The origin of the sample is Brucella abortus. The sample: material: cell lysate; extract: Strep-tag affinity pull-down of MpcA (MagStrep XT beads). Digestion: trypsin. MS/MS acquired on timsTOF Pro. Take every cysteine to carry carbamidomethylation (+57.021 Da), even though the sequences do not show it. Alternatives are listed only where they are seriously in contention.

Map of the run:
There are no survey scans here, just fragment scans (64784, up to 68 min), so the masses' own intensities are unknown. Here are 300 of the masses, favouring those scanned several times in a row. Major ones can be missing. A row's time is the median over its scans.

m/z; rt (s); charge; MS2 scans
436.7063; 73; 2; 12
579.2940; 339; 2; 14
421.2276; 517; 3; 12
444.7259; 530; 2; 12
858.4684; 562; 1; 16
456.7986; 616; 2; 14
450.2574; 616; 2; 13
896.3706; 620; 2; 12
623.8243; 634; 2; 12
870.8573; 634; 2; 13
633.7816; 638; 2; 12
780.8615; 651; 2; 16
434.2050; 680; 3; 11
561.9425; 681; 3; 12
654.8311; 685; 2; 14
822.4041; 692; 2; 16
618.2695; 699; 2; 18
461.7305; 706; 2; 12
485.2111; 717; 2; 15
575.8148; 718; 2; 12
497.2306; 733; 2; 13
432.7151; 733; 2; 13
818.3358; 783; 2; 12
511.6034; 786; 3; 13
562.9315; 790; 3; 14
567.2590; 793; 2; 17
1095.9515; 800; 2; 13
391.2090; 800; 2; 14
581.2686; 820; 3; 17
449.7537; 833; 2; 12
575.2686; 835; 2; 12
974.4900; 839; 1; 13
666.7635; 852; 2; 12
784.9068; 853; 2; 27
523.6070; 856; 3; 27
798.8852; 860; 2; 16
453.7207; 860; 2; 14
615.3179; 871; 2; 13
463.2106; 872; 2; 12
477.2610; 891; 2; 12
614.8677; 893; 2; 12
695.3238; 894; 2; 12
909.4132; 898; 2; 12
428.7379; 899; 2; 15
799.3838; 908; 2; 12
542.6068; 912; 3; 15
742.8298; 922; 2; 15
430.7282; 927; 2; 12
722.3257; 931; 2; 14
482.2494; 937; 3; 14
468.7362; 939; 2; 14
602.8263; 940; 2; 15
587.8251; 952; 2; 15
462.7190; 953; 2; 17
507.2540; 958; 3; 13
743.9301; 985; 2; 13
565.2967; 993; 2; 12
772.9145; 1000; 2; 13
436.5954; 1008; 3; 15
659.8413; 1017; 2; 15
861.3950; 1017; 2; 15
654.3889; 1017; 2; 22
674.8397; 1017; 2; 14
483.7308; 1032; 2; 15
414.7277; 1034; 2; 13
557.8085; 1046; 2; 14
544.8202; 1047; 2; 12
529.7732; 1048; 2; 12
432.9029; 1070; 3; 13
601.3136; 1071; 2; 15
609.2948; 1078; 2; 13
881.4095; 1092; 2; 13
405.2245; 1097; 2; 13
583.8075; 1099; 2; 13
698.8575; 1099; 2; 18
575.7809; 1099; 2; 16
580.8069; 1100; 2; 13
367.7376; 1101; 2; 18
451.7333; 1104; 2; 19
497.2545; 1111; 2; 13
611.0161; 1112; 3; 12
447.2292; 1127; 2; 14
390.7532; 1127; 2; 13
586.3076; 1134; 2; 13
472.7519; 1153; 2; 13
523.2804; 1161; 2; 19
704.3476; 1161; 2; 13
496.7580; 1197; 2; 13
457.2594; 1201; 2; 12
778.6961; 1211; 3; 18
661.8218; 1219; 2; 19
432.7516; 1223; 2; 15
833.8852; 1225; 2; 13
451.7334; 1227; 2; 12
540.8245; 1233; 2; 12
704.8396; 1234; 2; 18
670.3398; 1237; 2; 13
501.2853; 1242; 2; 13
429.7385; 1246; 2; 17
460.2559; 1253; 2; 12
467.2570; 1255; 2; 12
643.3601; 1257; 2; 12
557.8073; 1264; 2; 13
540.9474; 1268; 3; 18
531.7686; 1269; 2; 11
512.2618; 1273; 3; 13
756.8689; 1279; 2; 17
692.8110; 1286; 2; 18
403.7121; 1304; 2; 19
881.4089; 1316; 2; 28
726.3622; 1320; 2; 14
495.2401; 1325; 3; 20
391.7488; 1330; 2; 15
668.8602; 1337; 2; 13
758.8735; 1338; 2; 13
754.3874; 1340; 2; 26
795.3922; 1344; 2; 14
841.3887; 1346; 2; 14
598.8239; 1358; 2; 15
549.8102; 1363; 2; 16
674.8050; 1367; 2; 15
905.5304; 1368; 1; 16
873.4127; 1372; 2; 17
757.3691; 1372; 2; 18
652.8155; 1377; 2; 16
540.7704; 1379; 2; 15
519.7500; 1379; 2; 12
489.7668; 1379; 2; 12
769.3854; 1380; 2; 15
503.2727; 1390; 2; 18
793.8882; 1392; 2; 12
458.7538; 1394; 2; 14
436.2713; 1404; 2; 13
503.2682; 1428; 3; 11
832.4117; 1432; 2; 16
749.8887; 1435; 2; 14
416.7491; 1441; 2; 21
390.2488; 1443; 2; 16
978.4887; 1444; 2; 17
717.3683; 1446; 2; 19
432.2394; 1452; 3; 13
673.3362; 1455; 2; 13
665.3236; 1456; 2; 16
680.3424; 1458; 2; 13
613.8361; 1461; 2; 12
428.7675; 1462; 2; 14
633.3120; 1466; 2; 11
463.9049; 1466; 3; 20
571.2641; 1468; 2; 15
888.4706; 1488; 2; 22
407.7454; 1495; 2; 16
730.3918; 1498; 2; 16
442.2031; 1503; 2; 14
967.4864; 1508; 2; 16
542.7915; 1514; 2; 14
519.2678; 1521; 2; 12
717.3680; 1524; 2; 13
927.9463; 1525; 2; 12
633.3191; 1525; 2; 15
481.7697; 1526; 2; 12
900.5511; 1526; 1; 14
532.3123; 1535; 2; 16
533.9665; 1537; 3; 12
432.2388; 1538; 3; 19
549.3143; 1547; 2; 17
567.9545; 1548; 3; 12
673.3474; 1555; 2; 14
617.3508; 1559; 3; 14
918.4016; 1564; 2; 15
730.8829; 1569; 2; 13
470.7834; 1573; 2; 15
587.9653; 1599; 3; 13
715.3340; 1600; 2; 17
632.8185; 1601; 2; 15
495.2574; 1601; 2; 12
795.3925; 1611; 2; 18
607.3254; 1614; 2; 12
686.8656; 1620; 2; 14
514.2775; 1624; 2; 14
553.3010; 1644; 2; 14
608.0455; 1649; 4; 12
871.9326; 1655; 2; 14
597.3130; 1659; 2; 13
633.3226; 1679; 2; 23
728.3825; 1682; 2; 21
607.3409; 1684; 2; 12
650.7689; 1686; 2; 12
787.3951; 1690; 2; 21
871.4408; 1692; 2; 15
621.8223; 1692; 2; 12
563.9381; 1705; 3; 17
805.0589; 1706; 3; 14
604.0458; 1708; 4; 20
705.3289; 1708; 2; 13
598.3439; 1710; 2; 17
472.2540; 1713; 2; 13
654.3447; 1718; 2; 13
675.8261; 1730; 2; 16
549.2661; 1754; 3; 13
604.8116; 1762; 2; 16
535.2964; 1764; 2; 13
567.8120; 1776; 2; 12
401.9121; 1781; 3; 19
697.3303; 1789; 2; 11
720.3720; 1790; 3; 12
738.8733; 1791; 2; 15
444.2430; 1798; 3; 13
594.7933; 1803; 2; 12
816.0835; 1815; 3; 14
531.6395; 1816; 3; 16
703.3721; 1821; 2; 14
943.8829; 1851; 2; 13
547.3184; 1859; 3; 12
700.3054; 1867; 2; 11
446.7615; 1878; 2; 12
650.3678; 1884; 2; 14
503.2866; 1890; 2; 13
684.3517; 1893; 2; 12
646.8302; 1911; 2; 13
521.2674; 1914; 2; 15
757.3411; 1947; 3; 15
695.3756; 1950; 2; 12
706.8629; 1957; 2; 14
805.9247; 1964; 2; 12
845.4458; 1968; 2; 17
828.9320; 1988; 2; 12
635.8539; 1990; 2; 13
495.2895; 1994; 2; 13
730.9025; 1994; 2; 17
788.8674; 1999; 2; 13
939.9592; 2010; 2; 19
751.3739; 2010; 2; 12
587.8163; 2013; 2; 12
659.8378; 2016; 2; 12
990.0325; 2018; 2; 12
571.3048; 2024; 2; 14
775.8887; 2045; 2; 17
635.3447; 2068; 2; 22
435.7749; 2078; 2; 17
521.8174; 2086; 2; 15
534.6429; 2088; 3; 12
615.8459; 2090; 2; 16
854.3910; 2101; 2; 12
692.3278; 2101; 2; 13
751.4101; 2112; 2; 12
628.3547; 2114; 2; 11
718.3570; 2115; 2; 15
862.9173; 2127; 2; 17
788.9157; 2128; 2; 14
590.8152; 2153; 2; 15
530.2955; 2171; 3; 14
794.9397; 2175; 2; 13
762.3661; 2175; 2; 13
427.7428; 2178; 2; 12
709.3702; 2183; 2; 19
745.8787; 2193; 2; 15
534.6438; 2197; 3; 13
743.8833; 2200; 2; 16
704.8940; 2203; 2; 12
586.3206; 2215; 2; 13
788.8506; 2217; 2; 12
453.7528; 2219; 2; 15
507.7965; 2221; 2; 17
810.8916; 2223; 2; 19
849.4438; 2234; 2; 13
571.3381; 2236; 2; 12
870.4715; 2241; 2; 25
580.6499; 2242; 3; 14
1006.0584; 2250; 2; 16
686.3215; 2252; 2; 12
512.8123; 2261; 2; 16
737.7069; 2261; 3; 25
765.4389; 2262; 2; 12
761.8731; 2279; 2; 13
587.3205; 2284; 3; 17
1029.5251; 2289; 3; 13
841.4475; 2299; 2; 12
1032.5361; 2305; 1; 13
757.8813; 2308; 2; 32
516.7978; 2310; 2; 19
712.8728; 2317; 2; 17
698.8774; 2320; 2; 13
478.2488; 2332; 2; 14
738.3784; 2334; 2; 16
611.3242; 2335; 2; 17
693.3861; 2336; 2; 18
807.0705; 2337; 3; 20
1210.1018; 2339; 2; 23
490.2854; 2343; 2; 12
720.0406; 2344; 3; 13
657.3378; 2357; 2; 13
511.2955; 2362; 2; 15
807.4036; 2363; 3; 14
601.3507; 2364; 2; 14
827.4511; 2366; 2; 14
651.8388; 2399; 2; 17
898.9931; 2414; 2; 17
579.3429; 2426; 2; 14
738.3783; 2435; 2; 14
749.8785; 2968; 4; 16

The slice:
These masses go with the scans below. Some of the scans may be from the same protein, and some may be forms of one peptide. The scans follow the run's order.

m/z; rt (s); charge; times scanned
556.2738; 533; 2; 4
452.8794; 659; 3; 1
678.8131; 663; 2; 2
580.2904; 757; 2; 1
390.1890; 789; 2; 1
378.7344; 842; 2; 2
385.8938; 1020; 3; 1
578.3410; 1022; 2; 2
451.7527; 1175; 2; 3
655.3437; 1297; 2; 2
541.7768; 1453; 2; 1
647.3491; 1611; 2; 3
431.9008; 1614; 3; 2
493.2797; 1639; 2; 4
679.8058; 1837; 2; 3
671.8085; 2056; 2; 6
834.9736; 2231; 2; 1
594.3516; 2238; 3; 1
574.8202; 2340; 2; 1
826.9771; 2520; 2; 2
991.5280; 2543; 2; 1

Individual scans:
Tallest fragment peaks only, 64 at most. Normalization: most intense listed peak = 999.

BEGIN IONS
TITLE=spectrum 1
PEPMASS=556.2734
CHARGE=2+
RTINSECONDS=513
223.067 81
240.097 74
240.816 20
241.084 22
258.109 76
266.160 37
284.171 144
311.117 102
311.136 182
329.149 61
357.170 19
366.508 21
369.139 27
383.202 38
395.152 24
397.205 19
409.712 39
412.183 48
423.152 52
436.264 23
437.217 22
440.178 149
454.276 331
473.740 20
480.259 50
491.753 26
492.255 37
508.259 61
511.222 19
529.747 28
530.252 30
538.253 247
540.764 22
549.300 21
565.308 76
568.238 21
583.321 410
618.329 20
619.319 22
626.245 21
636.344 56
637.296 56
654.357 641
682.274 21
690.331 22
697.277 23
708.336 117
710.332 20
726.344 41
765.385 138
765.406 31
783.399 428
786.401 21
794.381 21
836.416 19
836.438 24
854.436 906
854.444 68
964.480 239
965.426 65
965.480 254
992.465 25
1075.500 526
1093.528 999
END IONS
Interpreted peaks: 240.097 (b2-H2O), 241.084 (b2-NH3), 258.109 (b2), 266.160 (y2-H2O), 284.171 (y2), 311.136 (b3-H2O), 329.149 (b3), 383.202 (y7-H2O++), 436.264 (y4-H2O), 437.217 (int(EGLH)), 440.178 (b4-H2O), 454.276 (y4), 491.753 (y9++), 565.308 (y5-H2O), 583.321 (y5), 636.344 (y6-H2O), 654.357 (y6), 697.277 (b7-H2O), 765.385 (y7-H2O), 783.399 (y7), 854.436 (y8), 964.480 (y9-H2O), 965.426 (b9), 965.480 (y9-H2O iso1)
ID: EQAEAEGLHK, 99%

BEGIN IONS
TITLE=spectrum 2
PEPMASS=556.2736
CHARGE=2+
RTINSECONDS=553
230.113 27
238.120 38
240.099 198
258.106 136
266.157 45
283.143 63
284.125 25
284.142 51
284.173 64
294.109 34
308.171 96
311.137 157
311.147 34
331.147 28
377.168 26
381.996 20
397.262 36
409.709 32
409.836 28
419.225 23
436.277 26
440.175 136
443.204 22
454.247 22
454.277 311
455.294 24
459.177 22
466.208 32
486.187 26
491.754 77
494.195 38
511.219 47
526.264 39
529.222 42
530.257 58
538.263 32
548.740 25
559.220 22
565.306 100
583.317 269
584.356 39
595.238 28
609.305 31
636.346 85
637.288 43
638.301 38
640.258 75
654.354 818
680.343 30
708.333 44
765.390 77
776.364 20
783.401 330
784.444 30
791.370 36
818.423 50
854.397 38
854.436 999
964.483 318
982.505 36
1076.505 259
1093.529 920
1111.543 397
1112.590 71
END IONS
Same precursor as scan 1. The peaks in common include that scan's b2, y2, y4, y5, y6, y7, y8 and y9++.
Interpreted peaks: 230.113 (a2), 240.099 (b2-H2O), 258.106 (b2), 284.173 (y2), 308.171 (int(GLH)), 311.137 (b3-H2O), 397.262 (y3), 440.175 (b4-H2O), 454.277 (y4), 491.754 (y9++), 511.219 (b5-H2O), 529.222 (b5), 565.306 (y5-H2O), 583.317 (y5), 636.346 (y6-H2O), 640.258 (b6-H2O), 654.354 (y6), 765.390 (y7-H2O), 783.401 (y7), 854.436 (y8), 964.483 (y9-H2O), 982.505 (y9), 1111.543 (p)
ID: EQAEAEGLHK, 99%

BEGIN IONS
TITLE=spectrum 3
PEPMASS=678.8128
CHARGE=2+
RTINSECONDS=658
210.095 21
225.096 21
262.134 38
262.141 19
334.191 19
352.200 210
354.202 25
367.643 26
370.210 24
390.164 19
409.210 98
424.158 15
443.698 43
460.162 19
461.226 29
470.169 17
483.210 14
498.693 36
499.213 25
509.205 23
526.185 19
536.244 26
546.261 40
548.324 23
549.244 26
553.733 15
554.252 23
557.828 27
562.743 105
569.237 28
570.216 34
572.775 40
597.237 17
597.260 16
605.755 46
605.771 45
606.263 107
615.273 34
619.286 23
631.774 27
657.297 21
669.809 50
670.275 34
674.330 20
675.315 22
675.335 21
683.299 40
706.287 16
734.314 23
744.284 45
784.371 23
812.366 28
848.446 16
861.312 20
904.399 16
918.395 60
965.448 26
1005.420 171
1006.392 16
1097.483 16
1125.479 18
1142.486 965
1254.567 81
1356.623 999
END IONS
Interpreted peaks: 225.096 (int(HS)), 262.141 (y2), 334.191 (b3-H2O), 352.200 (b3), 409.210 (y3), 536.244 (b5-H2O), 546.261 (y4), 554.252 (b5), 562.743 (y10-H2O++), 605.755 (b11++), 619.286 (y11-H2O++), 657.297 (y6-NH3), 669.809 (p-H2O++), 674.330 (y6), 683.299 (b6), 918.395 (y8), 1005.420 (y9), 1125.479 (y10-NH3), 1142.486 (y10), 1356.623 (p)
ID: TLHSDEGAHFDK, 99%

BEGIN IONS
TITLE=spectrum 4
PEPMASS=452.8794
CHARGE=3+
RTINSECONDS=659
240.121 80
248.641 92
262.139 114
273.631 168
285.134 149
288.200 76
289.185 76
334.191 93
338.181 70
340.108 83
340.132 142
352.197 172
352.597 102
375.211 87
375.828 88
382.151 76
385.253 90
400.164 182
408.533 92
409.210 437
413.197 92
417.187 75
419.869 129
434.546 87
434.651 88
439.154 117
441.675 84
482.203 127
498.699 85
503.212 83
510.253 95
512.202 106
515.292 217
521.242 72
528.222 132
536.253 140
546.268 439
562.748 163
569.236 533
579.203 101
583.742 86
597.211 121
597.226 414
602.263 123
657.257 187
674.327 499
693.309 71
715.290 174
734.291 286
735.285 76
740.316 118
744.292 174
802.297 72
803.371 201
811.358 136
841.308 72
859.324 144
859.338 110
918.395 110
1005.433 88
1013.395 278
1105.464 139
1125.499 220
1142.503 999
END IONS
The same neutral mass as scan 3, at another charge and at about the same time. Shared peaks include scan 3's b3, y2, y3, y4, y6, y8, y9 and y10.
Interpreted peaks: 262.139 (y2), 334.191 (b3-H2O), 338.181 (int(LHS)), 352.197 (b3), 400.164 (int(HFD)), 409.210 (y3), 503.212 (y9++), 536.253 (b5-H2O), 546.268 (y4), 562.748 (y10-H2O++), 674.327 (y6), 740.316 (b7), 803.371 (y7), 811.358 (b8), 918.395 (y8), 1005.433 (y9), 1142.503 (y10)
ID: TLHSDEGAHFDK, 99%

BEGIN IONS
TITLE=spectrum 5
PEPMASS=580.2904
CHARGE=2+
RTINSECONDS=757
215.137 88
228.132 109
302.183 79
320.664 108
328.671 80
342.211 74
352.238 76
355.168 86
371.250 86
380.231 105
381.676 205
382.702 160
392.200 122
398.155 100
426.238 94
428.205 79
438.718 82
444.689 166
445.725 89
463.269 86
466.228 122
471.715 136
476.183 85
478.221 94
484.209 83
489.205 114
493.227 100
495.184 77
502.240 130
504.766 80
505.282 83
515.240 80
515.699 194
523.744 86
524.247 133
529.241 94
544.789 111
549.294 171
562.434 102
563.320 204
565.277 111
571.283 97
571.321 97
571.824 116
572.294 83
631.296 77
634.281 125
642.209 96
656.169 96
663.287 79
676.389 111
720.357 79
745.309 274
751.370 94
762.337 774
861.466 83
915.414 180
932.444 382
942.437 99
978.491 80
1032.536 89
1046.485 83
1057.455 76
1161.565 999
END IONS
Interpreted peaks: 228.132 (b2), 380.231 (b4-H2O), 381.676 (y6++), 515.240 (y9-NH3++), 523.744 (y9++), 571.283 (p-H2O++), 634.281 (y5), 745.309 (y6-NH3), 751.370 (b7-H2O), 762.337 (y6), 915.414 (y8-NH3), 932.444 (y8), 1046.485 (y9)
ID: INGIQNEESR, 90%

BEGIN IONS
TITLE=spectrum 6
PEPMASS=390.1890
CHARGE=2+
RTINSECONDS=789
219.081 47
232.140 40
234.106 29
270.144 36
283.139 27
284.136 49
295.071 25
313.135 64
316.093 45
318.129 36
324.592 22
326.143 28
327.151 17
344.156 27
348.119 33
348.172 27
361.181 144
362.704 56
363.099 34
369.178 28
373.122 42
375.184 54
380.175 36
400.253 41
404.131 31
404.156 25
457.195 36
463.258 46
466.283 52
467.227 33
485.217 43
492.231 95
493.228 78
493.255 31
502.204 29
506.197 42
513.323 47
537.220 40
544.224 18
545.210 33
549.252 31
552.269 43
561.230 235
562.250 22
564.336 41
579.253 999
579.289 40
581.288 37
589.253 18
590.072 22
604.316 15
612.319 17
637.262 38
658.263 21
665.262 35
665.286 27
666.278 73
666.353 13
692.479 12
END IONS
Interpreted peaks: 232.140 (y2), 270.144 (b3-H2O), 344.156 (y3-NH3), 361.181 (y3), 492.231 (y4), 579.253 (y5)
ID: SLSMEGR, 95%

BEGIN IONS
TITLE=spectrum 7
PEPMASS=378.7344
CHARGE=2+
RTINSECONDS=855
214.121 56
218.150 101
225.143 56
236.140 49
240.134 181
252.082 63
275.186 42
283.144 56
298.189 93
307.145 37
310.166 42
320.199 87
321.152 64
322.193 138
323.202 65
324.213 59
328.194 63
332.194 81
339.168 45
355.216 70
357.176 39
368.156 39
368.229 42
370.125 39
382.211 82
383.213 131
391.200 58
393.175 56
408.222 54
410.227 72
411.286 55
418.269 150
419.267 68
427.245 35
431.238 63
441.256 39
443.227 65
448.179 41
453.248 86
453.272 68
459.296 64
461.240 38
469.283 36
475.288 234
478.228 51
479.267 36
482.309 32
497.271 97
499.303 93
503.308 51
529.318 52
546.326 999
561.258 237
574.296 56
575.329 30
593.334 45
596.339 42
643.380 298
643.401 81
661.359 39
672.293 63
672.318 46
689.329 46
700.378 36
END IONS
Interpreted peaks: 218.150 (y2), 322.193 (y7++), 418.269 (y4), 475.288 (y5), 497.271 (int(PAGVTA)), 546.326 (y6), 643.380 (y7)
ID: LPAGVTAK, 99%

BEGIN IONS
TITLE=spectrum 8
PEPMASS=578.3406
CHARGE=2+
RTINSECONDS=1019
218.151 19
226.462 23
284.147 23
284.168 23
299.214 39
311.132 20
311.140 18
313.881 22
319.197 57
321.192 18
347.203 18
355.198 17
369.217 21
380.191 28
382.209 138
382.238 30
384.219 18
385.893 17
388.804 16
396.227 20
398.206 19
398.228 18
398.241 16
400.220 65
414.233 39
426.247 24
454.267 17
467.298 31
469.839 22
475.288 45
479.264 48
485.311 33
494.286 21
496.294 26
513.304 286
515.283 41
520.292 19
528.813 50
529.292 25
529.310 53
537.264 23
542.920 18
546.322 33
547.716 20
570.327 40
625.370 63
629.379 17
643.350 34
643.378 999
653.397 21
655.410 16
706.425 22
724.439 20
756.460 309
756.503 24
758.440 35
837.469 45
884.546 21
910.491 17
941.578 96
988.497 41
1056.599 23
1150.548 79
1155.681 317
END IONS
Relative to scan 7, this peptide measures about 399.21 Da heavier. Shared peaks include that scan's y2, y5, y6 and y7.
Interpreted peaks: 218.151 (y2), 319.197 (y3), 382.209 (b4-H2O), 400.220 (b4), 414.233 (int(DGKL)), 475.288 (y5), 485.311 (a5), 513.304 (b5), 520.292 (y11-NH3++), 528.813 (y11++), 529.292 (y6-NH3), 529.310 (y11++ iso1), 546.322 (y6), 625.370 (y7-H2O), 643.378 (y7), 756.460 (y8), 837.469 (b9), 884.546 (y9), 941.578 (y10), 1056.599 (y11)
ID: VDGKLPAGVTAK, 99%

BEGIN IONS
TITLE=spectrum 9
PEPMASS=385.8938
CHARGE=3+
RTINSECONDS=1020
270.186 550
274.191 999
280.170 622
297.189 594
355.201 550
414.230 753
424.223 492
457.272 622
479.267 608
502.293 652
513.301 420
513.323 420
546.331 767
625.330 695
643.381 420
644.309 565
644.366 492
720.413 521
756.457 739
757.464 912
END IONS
The same neutral mass as scan 8, in a different charge state and at about the same time. Shared peaks include scan 8's b5, y6, y7 and y8.
Interpreted peaks: 457.272 (y5-H2O), 513.301 (b5), 546.331 (y6), 643.381 (y7), 720.413 (b8-H2O), 756.457 (y8)
ID: VDGKLPAGVTAK, 90%

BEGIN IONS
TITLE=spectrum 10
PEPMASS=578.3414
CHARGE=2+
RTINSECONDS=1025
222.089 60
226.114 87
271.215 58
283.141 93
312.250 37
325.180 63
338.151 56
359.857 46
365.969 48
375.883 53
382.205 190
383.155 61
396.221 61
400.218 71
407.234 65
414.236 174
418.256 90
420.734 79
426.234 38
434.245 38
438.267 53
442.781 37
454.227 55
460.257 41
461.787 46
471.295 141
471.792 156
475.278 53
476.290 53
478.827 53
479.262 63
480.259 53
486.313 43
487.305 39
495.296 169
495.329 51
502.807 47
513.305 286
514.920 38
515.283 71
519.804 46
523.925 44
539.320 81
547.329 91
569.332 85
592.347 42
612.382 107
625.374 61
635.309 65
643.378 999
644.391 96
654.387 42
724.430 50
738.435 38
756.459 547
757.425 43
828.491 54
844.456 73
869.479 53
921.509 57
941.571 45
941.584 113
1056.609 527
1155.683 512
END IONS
The same precursor as scan 8 and at about the same time. The peaks in common include scan 8's b4, b5, y5, y7, y8, y10 and y11.
Interpreted peaks: 382.205 (b4-H2O), 400.218 (b4), 414.236 (int(DGKL)), 426.234 (int(PAGVT)), 442.781 (y9++), 471.295 (y10++), 471.792 (y10++ iso1), 475.278 (y5), 495.296 (b5-H2O), 513.305 (b5), 519.804 (y11-H2O++), 569.332 (p-H2O++), 592.347 (b6-H2O), 625.374 (y7-H2O), 643.378 (y7), 756.459 (y8), 921.509 (b10-NH3), 941.584 (y10), 1056.609 (y11)
ID: VDGKLPAGVTAK, 99%

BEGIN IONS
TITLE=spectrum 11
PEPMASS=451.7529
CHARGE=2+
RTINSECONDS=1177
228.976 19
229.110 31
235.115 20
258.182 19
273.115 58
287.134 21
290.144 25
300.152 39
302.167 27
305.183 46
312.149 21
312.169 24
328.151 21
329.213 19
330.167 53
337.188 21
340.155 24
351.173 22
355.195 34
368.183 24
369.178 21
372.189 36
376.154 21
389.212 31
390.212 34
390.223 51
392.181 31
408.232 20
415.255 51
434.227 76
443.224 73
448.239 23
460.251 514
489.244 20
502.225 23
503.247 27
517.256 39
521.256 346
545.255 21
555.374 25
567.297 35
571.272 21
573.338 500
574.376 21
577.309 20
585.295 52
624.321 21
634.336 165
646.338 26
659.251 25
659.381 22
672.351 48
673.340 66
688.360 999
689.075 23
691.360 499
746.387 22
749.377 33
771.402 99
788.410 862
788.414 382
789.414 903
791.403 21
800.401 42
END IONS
Interpreted peaks: 273.115 (y2-NH3), 290.144 (y2), 300.152 (int(DIA)), 302.167 (a3), 312.149 (b3-H2O), 330.167 (b3), 372.189 (y3-NH3), 389.212 (y3), 443.224 (y4-NH3), 460.251 (y4), 573.338 (y5), 688.360 (y6), 771.402 (y7-H2O), 789.414 (y7)
ID: ITDIAVDR, 99%
Probably co-isolated: LPGISESAK, 2+, precursor 451.25. Ions: 305.183 (y3), 434.227 (y4), 521.256 (y5), 634.336 (y6), 691.360 (y7), 788.414 (y8)

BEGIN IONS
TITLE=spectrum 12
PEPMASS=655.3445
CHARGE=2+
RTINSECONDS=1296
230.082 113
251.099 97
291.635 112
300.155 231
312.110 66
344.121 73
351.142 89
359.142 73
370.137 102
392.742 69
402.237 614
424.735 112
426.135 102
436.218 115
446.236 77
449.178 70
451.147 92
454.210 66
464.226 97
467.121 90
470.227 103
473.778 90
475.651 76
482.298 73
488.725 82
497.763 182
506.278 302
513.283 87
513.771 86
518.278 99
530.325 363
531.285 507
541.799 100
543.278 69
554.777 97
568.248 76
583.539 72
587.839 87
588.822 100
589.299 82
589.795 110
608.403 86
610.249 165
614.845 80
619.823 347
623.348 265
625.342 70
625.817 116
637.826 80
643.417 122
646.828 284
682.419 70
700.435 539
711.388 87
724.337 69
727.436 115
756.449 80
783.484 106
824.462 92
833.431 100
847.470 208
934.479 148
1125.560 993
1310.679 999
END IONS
Interpreted peaks: 300.155 (b3), 402.237 (y4), 426.135 (int(DYM(ox))), 530.325 (y5), 554.777 (y10-NH3++), 610.249 (b5), 619.823 (y11++), 623.348 (p-CH4SO++), 643.417 (y6), 646.828 (p-NH3++), 682.419 (y7-H2O), 700.435 (y7), 847.470 (y8), 1125.560 (y10)
ID: ALDYM(ox)GLKPGTK, 99%

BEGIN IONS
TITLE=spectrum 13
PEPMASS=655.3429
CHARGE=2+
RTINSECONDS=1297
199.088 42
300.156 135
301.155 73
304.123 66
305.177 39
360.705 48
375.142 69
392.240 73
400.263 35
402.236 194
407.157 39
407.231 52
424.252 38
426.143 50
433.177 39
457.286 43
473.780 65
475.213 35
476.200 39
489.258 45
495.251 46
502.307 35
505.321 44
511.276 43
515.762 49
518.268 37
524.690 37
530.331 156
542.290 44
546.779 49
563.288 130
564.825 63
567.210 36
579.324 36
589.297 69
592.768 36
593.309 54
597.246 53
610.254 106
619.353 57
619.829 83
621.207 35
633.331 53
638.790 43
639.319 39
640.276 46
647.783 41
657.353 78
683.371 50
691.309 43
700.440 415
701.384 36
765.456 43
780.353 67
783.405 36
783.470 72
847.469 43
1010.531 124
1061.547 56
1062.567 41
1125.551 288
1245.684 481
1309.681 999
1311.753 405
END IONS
Same precursor as scan 12 and at about the same time. Shared peaks include scan 12's b3, b5, y4, y5, y7, y8, y10 and y11++.
Interpreted peaks: 300.156 (b3), 305.177 (y3), 402.236 (y4), 530.331 (y5), 563.288 (y10++), 610.254 (b5), 619.829 (y11++), 700.440 (y7), 780.353 (b7), 783.470 (y8-CH4SO), 847.469 (y8), 1010.531 (y9), 1125.551 (y10), 1309.681 (p)
ID: ALDYM(ox)GLKPGTK, 99%

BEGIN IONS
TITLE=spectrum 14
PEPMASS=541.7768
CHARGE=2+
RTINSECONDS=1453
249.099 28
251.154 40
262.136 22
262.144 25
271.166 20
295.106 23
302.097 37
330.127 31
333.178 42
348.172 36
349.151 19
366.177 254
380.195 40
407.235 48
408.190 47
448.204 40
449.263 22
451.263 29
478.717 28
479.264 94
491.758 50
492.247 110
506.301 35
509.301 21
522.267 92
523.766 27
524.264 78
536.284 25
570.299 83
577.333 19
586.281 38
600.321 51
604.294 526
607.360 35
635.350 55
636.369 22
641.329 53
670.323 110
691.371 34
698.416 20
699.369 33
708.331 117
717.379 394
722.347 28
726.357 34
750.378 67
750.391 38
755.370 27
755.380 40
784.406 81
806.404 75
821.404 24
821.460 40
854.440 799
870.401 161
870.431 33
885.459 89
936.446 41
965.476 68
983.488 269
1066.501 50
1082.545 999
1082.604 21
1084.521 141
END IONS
Interpreted peaks: nothing assigned
ID: no confident match
Part of the spectrum fits: DVDNAYM(ox)IK, 2+, precursor 542.75. Ions: 330.127 (b3), 407.235 (y3), 570.299 (y4), 641.329 (y5), 755.380 (y6), 870.401 (y7)

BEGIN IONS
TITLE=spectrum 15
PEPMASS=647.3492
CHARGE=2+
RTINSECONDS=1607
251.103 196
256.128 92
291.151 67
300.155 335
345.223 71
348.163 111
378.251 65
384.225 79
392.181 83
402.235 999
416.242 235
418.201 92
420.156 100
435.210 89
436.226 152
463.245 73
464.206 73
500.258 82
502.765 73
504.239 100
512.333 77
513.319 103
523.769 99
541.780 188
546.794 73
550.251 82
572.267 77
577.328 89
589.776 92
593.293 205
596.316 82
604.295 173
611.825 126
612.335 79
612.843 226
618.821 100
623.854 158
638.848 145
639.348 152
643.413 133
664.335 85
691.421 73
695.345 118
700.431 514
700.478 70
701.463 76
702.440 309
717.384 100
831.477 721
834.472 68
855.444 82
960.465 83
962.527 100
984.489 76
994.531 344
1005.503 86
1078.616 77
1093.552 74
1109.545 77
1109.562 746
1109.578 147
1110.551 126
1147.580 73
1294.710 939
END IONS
Relative to scan 13, this peptide measures about 15.99 Da lighter. The peaks in common include scan 13's b3, y4 and y7. Shifted by that mass, divided by the ion's charge: that scan's y8 to 831.477, y9 to 994.531, y10 to 1109.562, y11++ to 611.825.
Interpreted peaks: 256.128 (int(PGT)), 300.155 (b3), 384.225 (y4-H2O), 392.181 (int(LDY)), 402.235 (y4), 416.242 (y8++), 523.769 (b10++), 611.825 (y11++), 643.413 (y6), 700.431 (y7), 831.477 (y8), 994.531 (y9), 1109.562 (y10), 1147.580 (b11)
ID: ALDYMGLKPGTK, 99%

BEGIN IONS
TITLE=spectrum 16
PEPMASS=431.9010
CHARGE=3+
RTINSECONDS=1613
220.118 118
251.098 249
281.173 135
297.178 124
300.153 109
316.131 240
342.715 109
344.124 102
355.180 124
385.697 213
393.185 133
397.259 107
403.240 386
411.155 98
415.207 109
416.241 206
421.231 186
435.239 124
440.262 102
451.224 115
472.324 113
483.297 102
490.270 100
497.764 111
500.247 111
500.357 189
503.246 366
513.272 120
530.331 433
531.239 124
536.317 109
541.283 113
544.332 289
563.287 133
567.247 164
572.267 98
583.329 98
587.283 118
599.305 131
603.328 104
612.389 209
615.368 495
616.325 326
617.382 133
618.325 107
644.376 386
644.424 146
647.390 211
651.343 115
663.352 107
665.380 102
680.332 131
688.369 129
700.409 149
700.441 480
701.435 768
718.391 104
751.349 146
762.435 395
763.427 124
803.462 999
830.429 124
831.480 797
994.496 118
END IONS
Same neutral mass as scan 15, in a different charge state and at about the same time. Shared peaks include that scan's b3, y7, y8 and y8++.
Interpreted peaks: 300.153 (b3), 416.241 (y8++), 497.764 (y9++), 530.331 (y5), 700.441 (y7), 831.480 (y8)
ID: ALDYMGLKPGTK, 90%

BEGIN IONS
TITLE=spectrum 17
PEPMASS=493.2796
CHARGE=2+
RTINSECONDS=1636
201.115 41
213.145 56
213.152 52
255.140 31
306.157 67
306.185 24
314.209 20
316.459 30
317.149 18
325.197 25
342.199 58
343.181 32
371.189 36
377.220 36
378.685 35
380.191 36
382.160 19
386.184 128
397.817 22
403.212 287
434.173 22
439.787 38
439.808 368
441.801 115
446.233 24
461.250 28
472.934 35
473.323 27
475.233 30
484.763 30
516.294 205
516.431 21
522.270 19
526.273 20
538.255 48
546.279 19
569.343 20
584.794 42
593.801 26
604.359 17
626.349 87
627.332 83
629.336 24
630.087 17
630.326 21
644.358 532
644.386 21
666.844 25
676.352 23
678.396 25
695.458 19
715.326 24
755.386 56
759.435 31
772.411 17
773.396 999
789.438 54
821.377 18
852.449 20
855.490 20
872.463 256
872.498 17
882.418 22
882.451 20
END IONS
Interpreted peaks: 306.157 (y2), 314.209 (a3), 342.199 (b3), 371.189 (int(EQL)), 378.685 (y6-NH3++), 386.184 (y3-NH3), 403.212 (y3), 484.763 (p-NH3++), 516.294 (y4), 627.332 (y5-NH3), 644.358 (y5), 755.386 (y6-H2O), 773.396 (y6), 872.463 (y7)
ID: LVEQLPMR, 99%

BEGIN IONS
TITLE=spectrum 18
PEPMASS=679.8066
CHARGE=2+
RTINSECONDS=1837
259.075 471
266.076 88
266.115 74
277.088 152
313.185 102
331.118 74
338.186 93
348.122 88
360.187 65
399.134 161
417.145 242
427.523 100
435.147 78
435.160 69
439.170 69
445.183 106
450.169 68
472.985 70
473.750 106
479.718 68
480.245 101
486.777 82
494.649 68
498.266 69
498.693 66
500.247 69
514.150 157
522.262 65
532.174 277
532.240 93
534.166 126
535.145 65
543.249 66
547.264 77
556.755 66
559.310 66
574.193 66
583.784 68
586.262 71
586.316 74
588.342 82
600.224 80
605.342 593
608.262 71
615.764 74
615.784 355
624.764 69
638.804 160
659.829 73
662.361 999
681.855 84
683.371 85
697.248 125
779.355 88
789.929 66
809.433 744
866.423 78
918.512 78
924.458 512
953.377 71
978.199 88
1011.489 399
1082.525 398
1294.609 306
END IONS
Interpreted peaks: 259.075 (b2-H2O), 277.088 (b2), 348.122 (b3), 417.145 (b4-H2O), 435.160 (b4), 532.174 (b5-H2O), 605.342 (y5), 662.361 (y6), 697.248 (b6), 809.433 (y7), 924.458 (y8), 1011.489 (y9), 1082.525 (y10)
ID: EM(ox)ASDFGPYGIR, 99%

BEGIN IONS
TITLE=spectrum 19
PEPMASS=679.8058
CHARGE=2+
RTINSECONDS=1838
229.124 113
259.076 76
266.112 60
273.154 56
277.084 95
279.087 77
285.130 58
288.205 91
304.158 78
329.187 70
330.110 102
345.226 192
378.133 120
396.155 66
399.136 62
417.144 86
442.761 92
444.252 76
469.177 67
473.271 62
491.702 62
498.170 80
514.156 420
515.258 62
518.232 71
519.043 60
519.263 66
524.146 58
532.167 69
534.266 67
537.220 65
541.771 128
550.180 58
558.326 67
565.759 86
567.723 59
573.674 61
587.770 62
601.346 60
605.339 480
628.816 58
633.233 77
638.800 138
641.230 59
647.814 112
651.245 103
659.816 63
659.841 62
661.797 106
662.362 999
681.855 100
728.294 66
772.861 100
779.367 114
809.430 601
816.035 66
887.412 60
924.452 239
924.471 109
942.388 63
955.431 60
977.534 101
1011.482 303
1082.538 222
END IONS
Same precursor as scan 18 and at about the same time. Shared peaks include scan 18's b2, y5, y6, y7, y8, y9 and y10.
Interpreted peaks: 259.076 (b2-H2O), 277.084 (b2), 288.205 (y2), 330.110 (b3-H2O), 345.226 (y3), 417.144 (b4-H2O), 532.167 (b5-H2O), 541.771 (y10++), 550.180 (b5), 605.339 (y5), 662.362 (y6), 809.430 (y7), 924.452 (y8), 1011.482 (y9), 1082.538 (y10)
ID: EM(ox)ASDFGPYGIR, 99%

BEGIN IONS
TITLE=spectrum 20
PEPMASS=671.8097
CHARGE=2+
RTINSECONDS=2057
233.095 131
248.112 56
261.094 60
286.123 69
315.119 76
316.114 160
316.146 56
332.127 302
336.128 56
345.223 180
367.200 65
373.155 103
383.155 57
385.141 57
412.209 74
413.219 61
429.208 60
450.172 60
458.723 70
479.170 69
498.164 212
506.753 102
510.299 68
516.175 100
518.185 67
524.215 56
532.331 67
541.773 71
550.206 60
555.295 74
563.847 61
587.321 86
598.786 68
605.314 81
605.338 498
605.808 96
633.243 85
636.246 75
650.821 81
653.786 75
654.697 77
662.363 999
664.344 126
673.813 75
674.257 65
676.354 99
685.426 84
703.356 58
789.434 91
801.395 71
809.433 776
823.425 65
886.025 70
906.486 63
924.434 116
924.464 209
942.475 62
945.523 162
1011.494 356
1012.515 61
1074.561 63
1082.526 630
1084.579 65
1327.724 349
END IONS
Compared with scan 19, the neutral mass is about 15.99 Da lighter. Recurring here: that scan's y3, y5, y6, y7, y8, y9, y10 and y10++. Shifted by that mass: that scan's b2 to 261.094.
Interpreted peaks: 233.095 (a2), 261.094 (b2), 332.127 (b3), 345.223 (y3), 516.175 (b5-H2O), 541.773 (y10++), 598.786 (y11-NH3++), 605.338 (y5), 662.363 (y6), 809.433 (y7), 924.464 (y8), 1011.494 (y9), 1082.526 (y10)
ID: EMASDFGPYGIR, 99%

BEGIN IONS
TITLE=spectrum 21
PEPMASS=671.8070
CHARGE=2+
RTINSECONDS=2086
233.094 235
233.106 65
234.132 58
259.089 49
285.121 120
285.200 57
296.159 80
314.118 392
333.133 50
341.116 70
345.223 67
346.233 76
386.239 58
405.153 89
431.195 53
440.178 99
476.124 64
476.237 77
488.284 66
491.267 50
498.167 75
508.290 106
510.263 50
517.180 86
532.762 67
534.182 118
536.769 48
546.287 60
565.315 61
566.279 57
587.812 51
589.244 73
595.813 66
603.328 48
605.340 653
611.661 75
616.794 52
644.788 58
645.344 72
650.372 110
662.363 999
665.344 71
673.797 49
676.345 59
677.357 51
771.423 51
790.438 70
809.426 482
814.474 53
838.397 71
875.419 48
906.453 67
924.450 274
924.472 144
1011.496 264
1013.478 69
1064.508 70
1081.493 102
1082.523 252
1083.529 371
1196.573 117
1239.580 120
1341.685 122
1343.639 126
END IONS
The same precursor as scan 20 and at about the same time. Recurring here: scan 20's y3, y5, y6, y7, y8, y9 and y10.
Interpreted peaks: 233.094 (a2), 314.118 (b3-H2O), 345.223 (y3), 491.267 (y4-NH3), 508.290 (y4), 532.762 (y10-H2O++), 534.182 (b5), 605.340 (y5), 645.344 (y6-NH3), 662.363 (y6), 809.426 (y7), 906.453 (y8-H2O), 924.450 (y8), 1011.496 (y9), 1064.508 (y10-H2O), 1082.523 (y10)
ID: EMASDFGPYGIR, 99%

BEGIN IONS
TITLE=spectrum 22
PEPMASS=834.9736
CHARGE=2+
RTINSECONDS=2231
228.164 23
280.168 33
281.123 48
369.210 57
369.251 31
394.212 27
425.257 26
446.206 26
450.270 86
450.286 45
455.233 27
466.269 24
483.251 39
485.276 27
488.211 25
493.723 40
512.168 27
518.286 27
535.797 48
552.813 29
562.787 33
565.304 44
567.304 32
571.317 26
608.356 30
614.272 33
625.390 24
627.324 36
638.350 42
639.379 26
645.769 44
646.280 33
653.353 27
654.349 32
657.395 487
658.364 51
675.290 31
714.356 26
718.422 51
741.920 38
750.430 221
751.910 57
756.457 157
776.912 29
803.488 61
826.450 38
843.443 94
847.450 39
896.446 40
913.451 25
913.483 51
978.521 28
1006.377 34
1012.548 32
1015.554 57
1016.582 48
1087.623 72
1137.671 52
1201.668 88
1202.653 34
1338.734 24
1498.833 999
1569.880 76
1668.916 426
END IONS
Interpreted peaks: 369.210 (b4), 446.206 (int(NAM(ox)I)), 450.270 (b5-H2O), 535.797 (y11-NH3++), 565.304 (b6-NH3), 639.379 (y7-H2O), 653.353 (b7), 657.395 (y7), 756.457 (y8), 776.912 (y16-NH3++), 826.450 (p-NH3++), 896.446 (b9-NH3), 913.483 (b9), 1012.548 (b10), 1016.582 (y10), 1087.623 (y11), 1137.671 (y12-CH4SO), 1201.668 (y12), 1498.833 (y15), 1569.880 (y16)
ID: VAPTVNAM(ox)IVPGSGLVK, 99%

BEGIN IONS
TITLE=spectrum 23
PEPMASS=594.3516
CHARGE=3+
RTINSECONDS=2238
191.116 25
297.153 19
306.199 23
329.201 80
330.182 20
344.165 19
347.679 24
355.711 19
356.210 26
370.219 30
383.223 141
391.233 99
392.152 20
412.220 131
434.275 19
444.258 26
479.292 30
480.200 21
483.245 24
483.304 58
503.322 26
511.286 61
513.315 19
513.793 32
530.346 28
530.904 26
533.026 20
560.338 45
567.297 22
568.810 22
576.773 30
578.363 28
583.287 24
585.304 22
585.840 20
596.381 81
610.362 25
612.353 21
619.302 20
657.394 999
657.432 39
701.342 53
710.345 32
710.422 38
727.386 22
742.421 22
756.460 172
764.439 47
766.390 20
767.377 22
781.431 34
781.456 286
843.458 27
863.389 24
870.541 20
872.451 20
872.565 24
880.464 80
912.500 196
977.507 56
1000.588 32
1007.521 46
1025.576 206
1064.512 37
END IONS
Compared with scan 22, the neutral mass is about 112.10 Da heavier. Shared peaks include that scan's y7 and y8. Shifted by that mass: that scan's b9 to 1025.576 (b10 here).
Interpreted peaks: 329.201 (y7++), 355.711 (b7++), 370.219 (y8-NH3++), 391.233 (b8++), 412.220 (int(PTVN)), 479.292 (b5-H2O), 503.322 (y5), 511.286 (int(PGSGLV)), 560.338 (y6), 578.363 (b6-H2O), 596.381 (b6), 657.394 (y7), 710.422 (b7), 756.460 (y8), 764.439 (b8-NH3), 781.456 (b8), 912.500 (b9), 1000.588 (y10), 1025.576 (b10)
ID: KVAPTVNAMIVPGSGLVK, 90%

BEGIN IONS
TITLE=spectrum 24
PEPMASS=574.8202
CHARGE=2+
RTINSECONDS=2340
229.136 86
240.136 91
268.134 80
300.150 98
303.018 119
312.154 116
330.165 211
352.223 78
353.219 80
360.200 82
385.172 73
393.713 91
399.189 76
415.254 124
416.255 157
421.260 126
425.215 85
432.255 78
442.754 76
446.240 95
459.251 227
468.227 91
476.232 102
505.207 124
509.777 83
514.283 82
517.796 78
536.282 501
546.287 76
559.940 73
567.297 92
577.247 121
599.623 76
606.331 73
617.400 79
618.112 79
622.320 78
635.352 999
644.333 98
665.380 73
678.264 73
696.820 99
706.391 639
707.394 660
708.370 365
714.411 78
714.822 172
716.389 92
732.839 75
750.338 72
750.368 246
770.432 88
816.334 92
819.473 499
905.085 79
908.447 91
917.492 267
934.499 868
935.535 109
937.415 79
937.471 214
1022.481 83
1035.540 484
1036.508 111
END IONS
Compared with scan 11, this peptide measures about 246.13 Da heavier. Recurring here: that scan's b3. Moved by the same mass: that scan's y2 to 536.282 (y4 here), y3 to 635.352 (y5 here), y4 to 706.391 (y6 here), y5 to 819.473 (y7 here), y6 to 934.499 (y8 here).
Interpreted peaks: 312.154 (b3-H2O), 330.165 (b3), 421.260 (y3), 442.754 (b8++), 514.283 (b5), 536.282 (y4), 635.352 (y5), 706.391 (y6), 819.473 (y7), 934.499 (y8), 1035.540 (y9)
ID: ITDIAVDRVF, 99%

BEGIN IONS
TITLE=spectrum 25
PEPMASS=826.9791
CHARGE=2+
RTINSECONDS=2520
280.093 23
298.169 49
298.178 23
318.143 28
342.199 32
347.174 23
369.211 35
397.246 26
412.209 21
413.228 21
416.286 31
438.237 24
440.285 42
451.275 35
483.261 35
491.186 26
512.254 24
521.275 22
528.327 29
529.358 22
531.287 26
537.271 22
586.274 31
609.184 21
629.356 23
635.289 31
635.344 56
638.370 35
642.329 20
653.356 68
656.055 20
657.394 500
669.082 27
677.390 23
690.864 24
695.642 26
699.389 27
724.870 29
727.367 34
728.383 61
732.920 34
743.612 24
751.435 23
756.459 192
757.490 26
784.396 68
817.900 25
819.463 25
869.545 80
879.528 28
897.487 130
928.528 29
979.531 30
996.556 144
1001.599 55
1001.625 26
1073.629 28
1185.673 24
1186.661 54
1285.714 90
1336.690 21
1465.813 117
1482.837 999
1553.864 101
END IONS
Relative to scan 22, this peptide measures about 15.99 Da lighter. The peaks in common include that scan's b4, b7, y7 and y8. Shifted by that mass: scan 22's b9 to 897.487, b10 to 996.556, y12 to 1185.673, y15 to 1482.837, y16 to 1553.864.
Interpreted peaks: 298.178 (int(PTV)), 369.211 (b4), 416.286 (y4), 635.344 (b7-H2O), 653.356 (b7), 657.394 (y7), 732.920 (y15-H2O++), 756.459 (y8), 784.396 (b8), 869.545 (y9), 897.487 (b9), 979.531 (b10-NH3), 996.556 (b10), 1185.673 (y12), 1465.813 (y15-NH3), 1482.837 (y15), 1553.864 (y16)
ID: VAPTVNAMIVPGSGLVK, 99%

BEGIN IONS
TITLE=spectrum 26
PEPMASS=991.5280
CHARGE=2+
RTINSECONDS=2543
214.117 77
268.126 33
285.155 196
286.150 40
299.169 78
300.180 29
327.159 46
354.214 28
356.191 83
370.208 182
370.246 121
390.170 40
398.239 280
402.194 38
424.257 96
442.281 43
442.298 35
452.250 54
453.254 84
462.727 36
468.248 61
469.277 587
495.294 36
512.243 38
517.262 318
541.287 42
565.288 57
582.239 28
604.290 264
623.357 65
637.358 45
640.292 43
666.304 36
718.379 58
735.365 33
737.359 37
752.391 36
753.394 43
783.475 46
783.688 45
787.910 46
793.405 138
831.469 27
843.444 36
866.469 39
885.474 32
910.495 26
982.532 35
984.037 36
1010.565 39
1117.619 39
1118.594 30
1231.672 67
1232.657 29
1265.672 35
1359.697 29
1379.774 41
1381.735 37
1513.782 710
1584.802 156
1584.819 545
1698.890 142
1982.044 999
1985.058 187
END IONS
Interpreted peaks: 214.117 (b2), 268.126 (b3-NH3), 285.155 (b3), 299.169 (int(NAI)), 370.208 (int(NAIA)), 370.246 (a4), 398.239 (b4), 402.194 (y4-H2O), 452.250 (b5-NH3), 469.277 (b5), 517.262 (y5), 604.290 (y6), 623.357 (b7), 735.365 (b8-NH3), 752.391 (b8), 982.532 (p-H2O++), 1265.672 (b13), 1359.697 (y13), 1513.782 (y15), 1584.819 (y16), 1982.044 (p)
ID: VNAIAPGEIDTAILSPGTDK, 90%

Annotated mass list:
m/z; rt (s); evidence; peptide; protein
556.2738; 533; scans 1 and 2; EQAEAEGLHK; leuC
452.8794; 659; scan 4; TLHSDEGAHFDK; leuC
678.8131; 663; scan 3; TLHSDEGAHFDK; leuC
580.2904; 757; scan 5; INGIQNEESR; leuC
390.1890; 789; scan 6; SLSMEGR; leuC
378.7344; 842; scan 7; LPAGVTAK; leuC
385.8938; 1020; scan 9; VDGKLPAGVTAK; leuC
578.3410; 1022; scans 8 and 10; VDGKLPAGVTAK; leuC
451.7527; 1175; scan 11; ITDIAVDR; leuC
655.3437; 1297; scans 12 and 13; ALDYM(ox)GLKPGTK; leuC
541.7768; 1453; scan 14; unknown; -
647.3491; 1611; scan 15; ALDYMGLKPGTK; leuC
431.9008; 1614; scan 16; ALDYMGLKPGTK; leuC
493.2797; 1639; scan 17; LVEQLPMR; Oxidoreductase, short chain dehydrogenase/reductase family (Q57FQ5)
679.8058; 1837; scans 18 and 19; EM(ox)ASDFGPYGIR; Oxidoreductase, short chain dehydrogenase/reductase family (Q57FQ5)
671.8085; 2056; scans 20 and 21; EMASDFGPYGIR; Oxidoreductase, short chain dehydrogenase/reductase family (Q57FQ5)
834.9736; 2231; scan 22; VAPTVNAM(ox)IVPGSGLVK; leuC
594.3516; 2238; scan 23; KVAPTVNAMIVPGSGLVK; leuC
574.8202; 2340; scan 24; ITDIAVDRVF; leuC
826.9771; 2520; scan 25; VAPTVNAMIVPGSGLVK; leuC
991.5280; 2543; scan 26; VNAIAPGEIDTAILSPGTDK; Oxidoreductase, short chain dehydrogenase/reductase family (Q57FQ5)

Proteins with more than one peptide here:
- Scans 1, 2, 3, 4, 5, 6, 7, 8, 9, 10, 11, 12, 13, 15, 16, 22, 23, 24 and 25: 11 peptides of 3-isopropylmalate dehydratase large subunit (leuC, Q57AZ0). These scans cover residues 74-83, 173-184, 213-219, 267-278, 325-346 and 369-396 of its 469 residues.
- Scans 17, 18, 19, 20, 21 and 26: 3 peptides of Oxidoreductase, short chain dehydrogenase/reductase family (BruAb1_0113, Q57FQ5). These scans cover residues 193-232 of its 268 residues.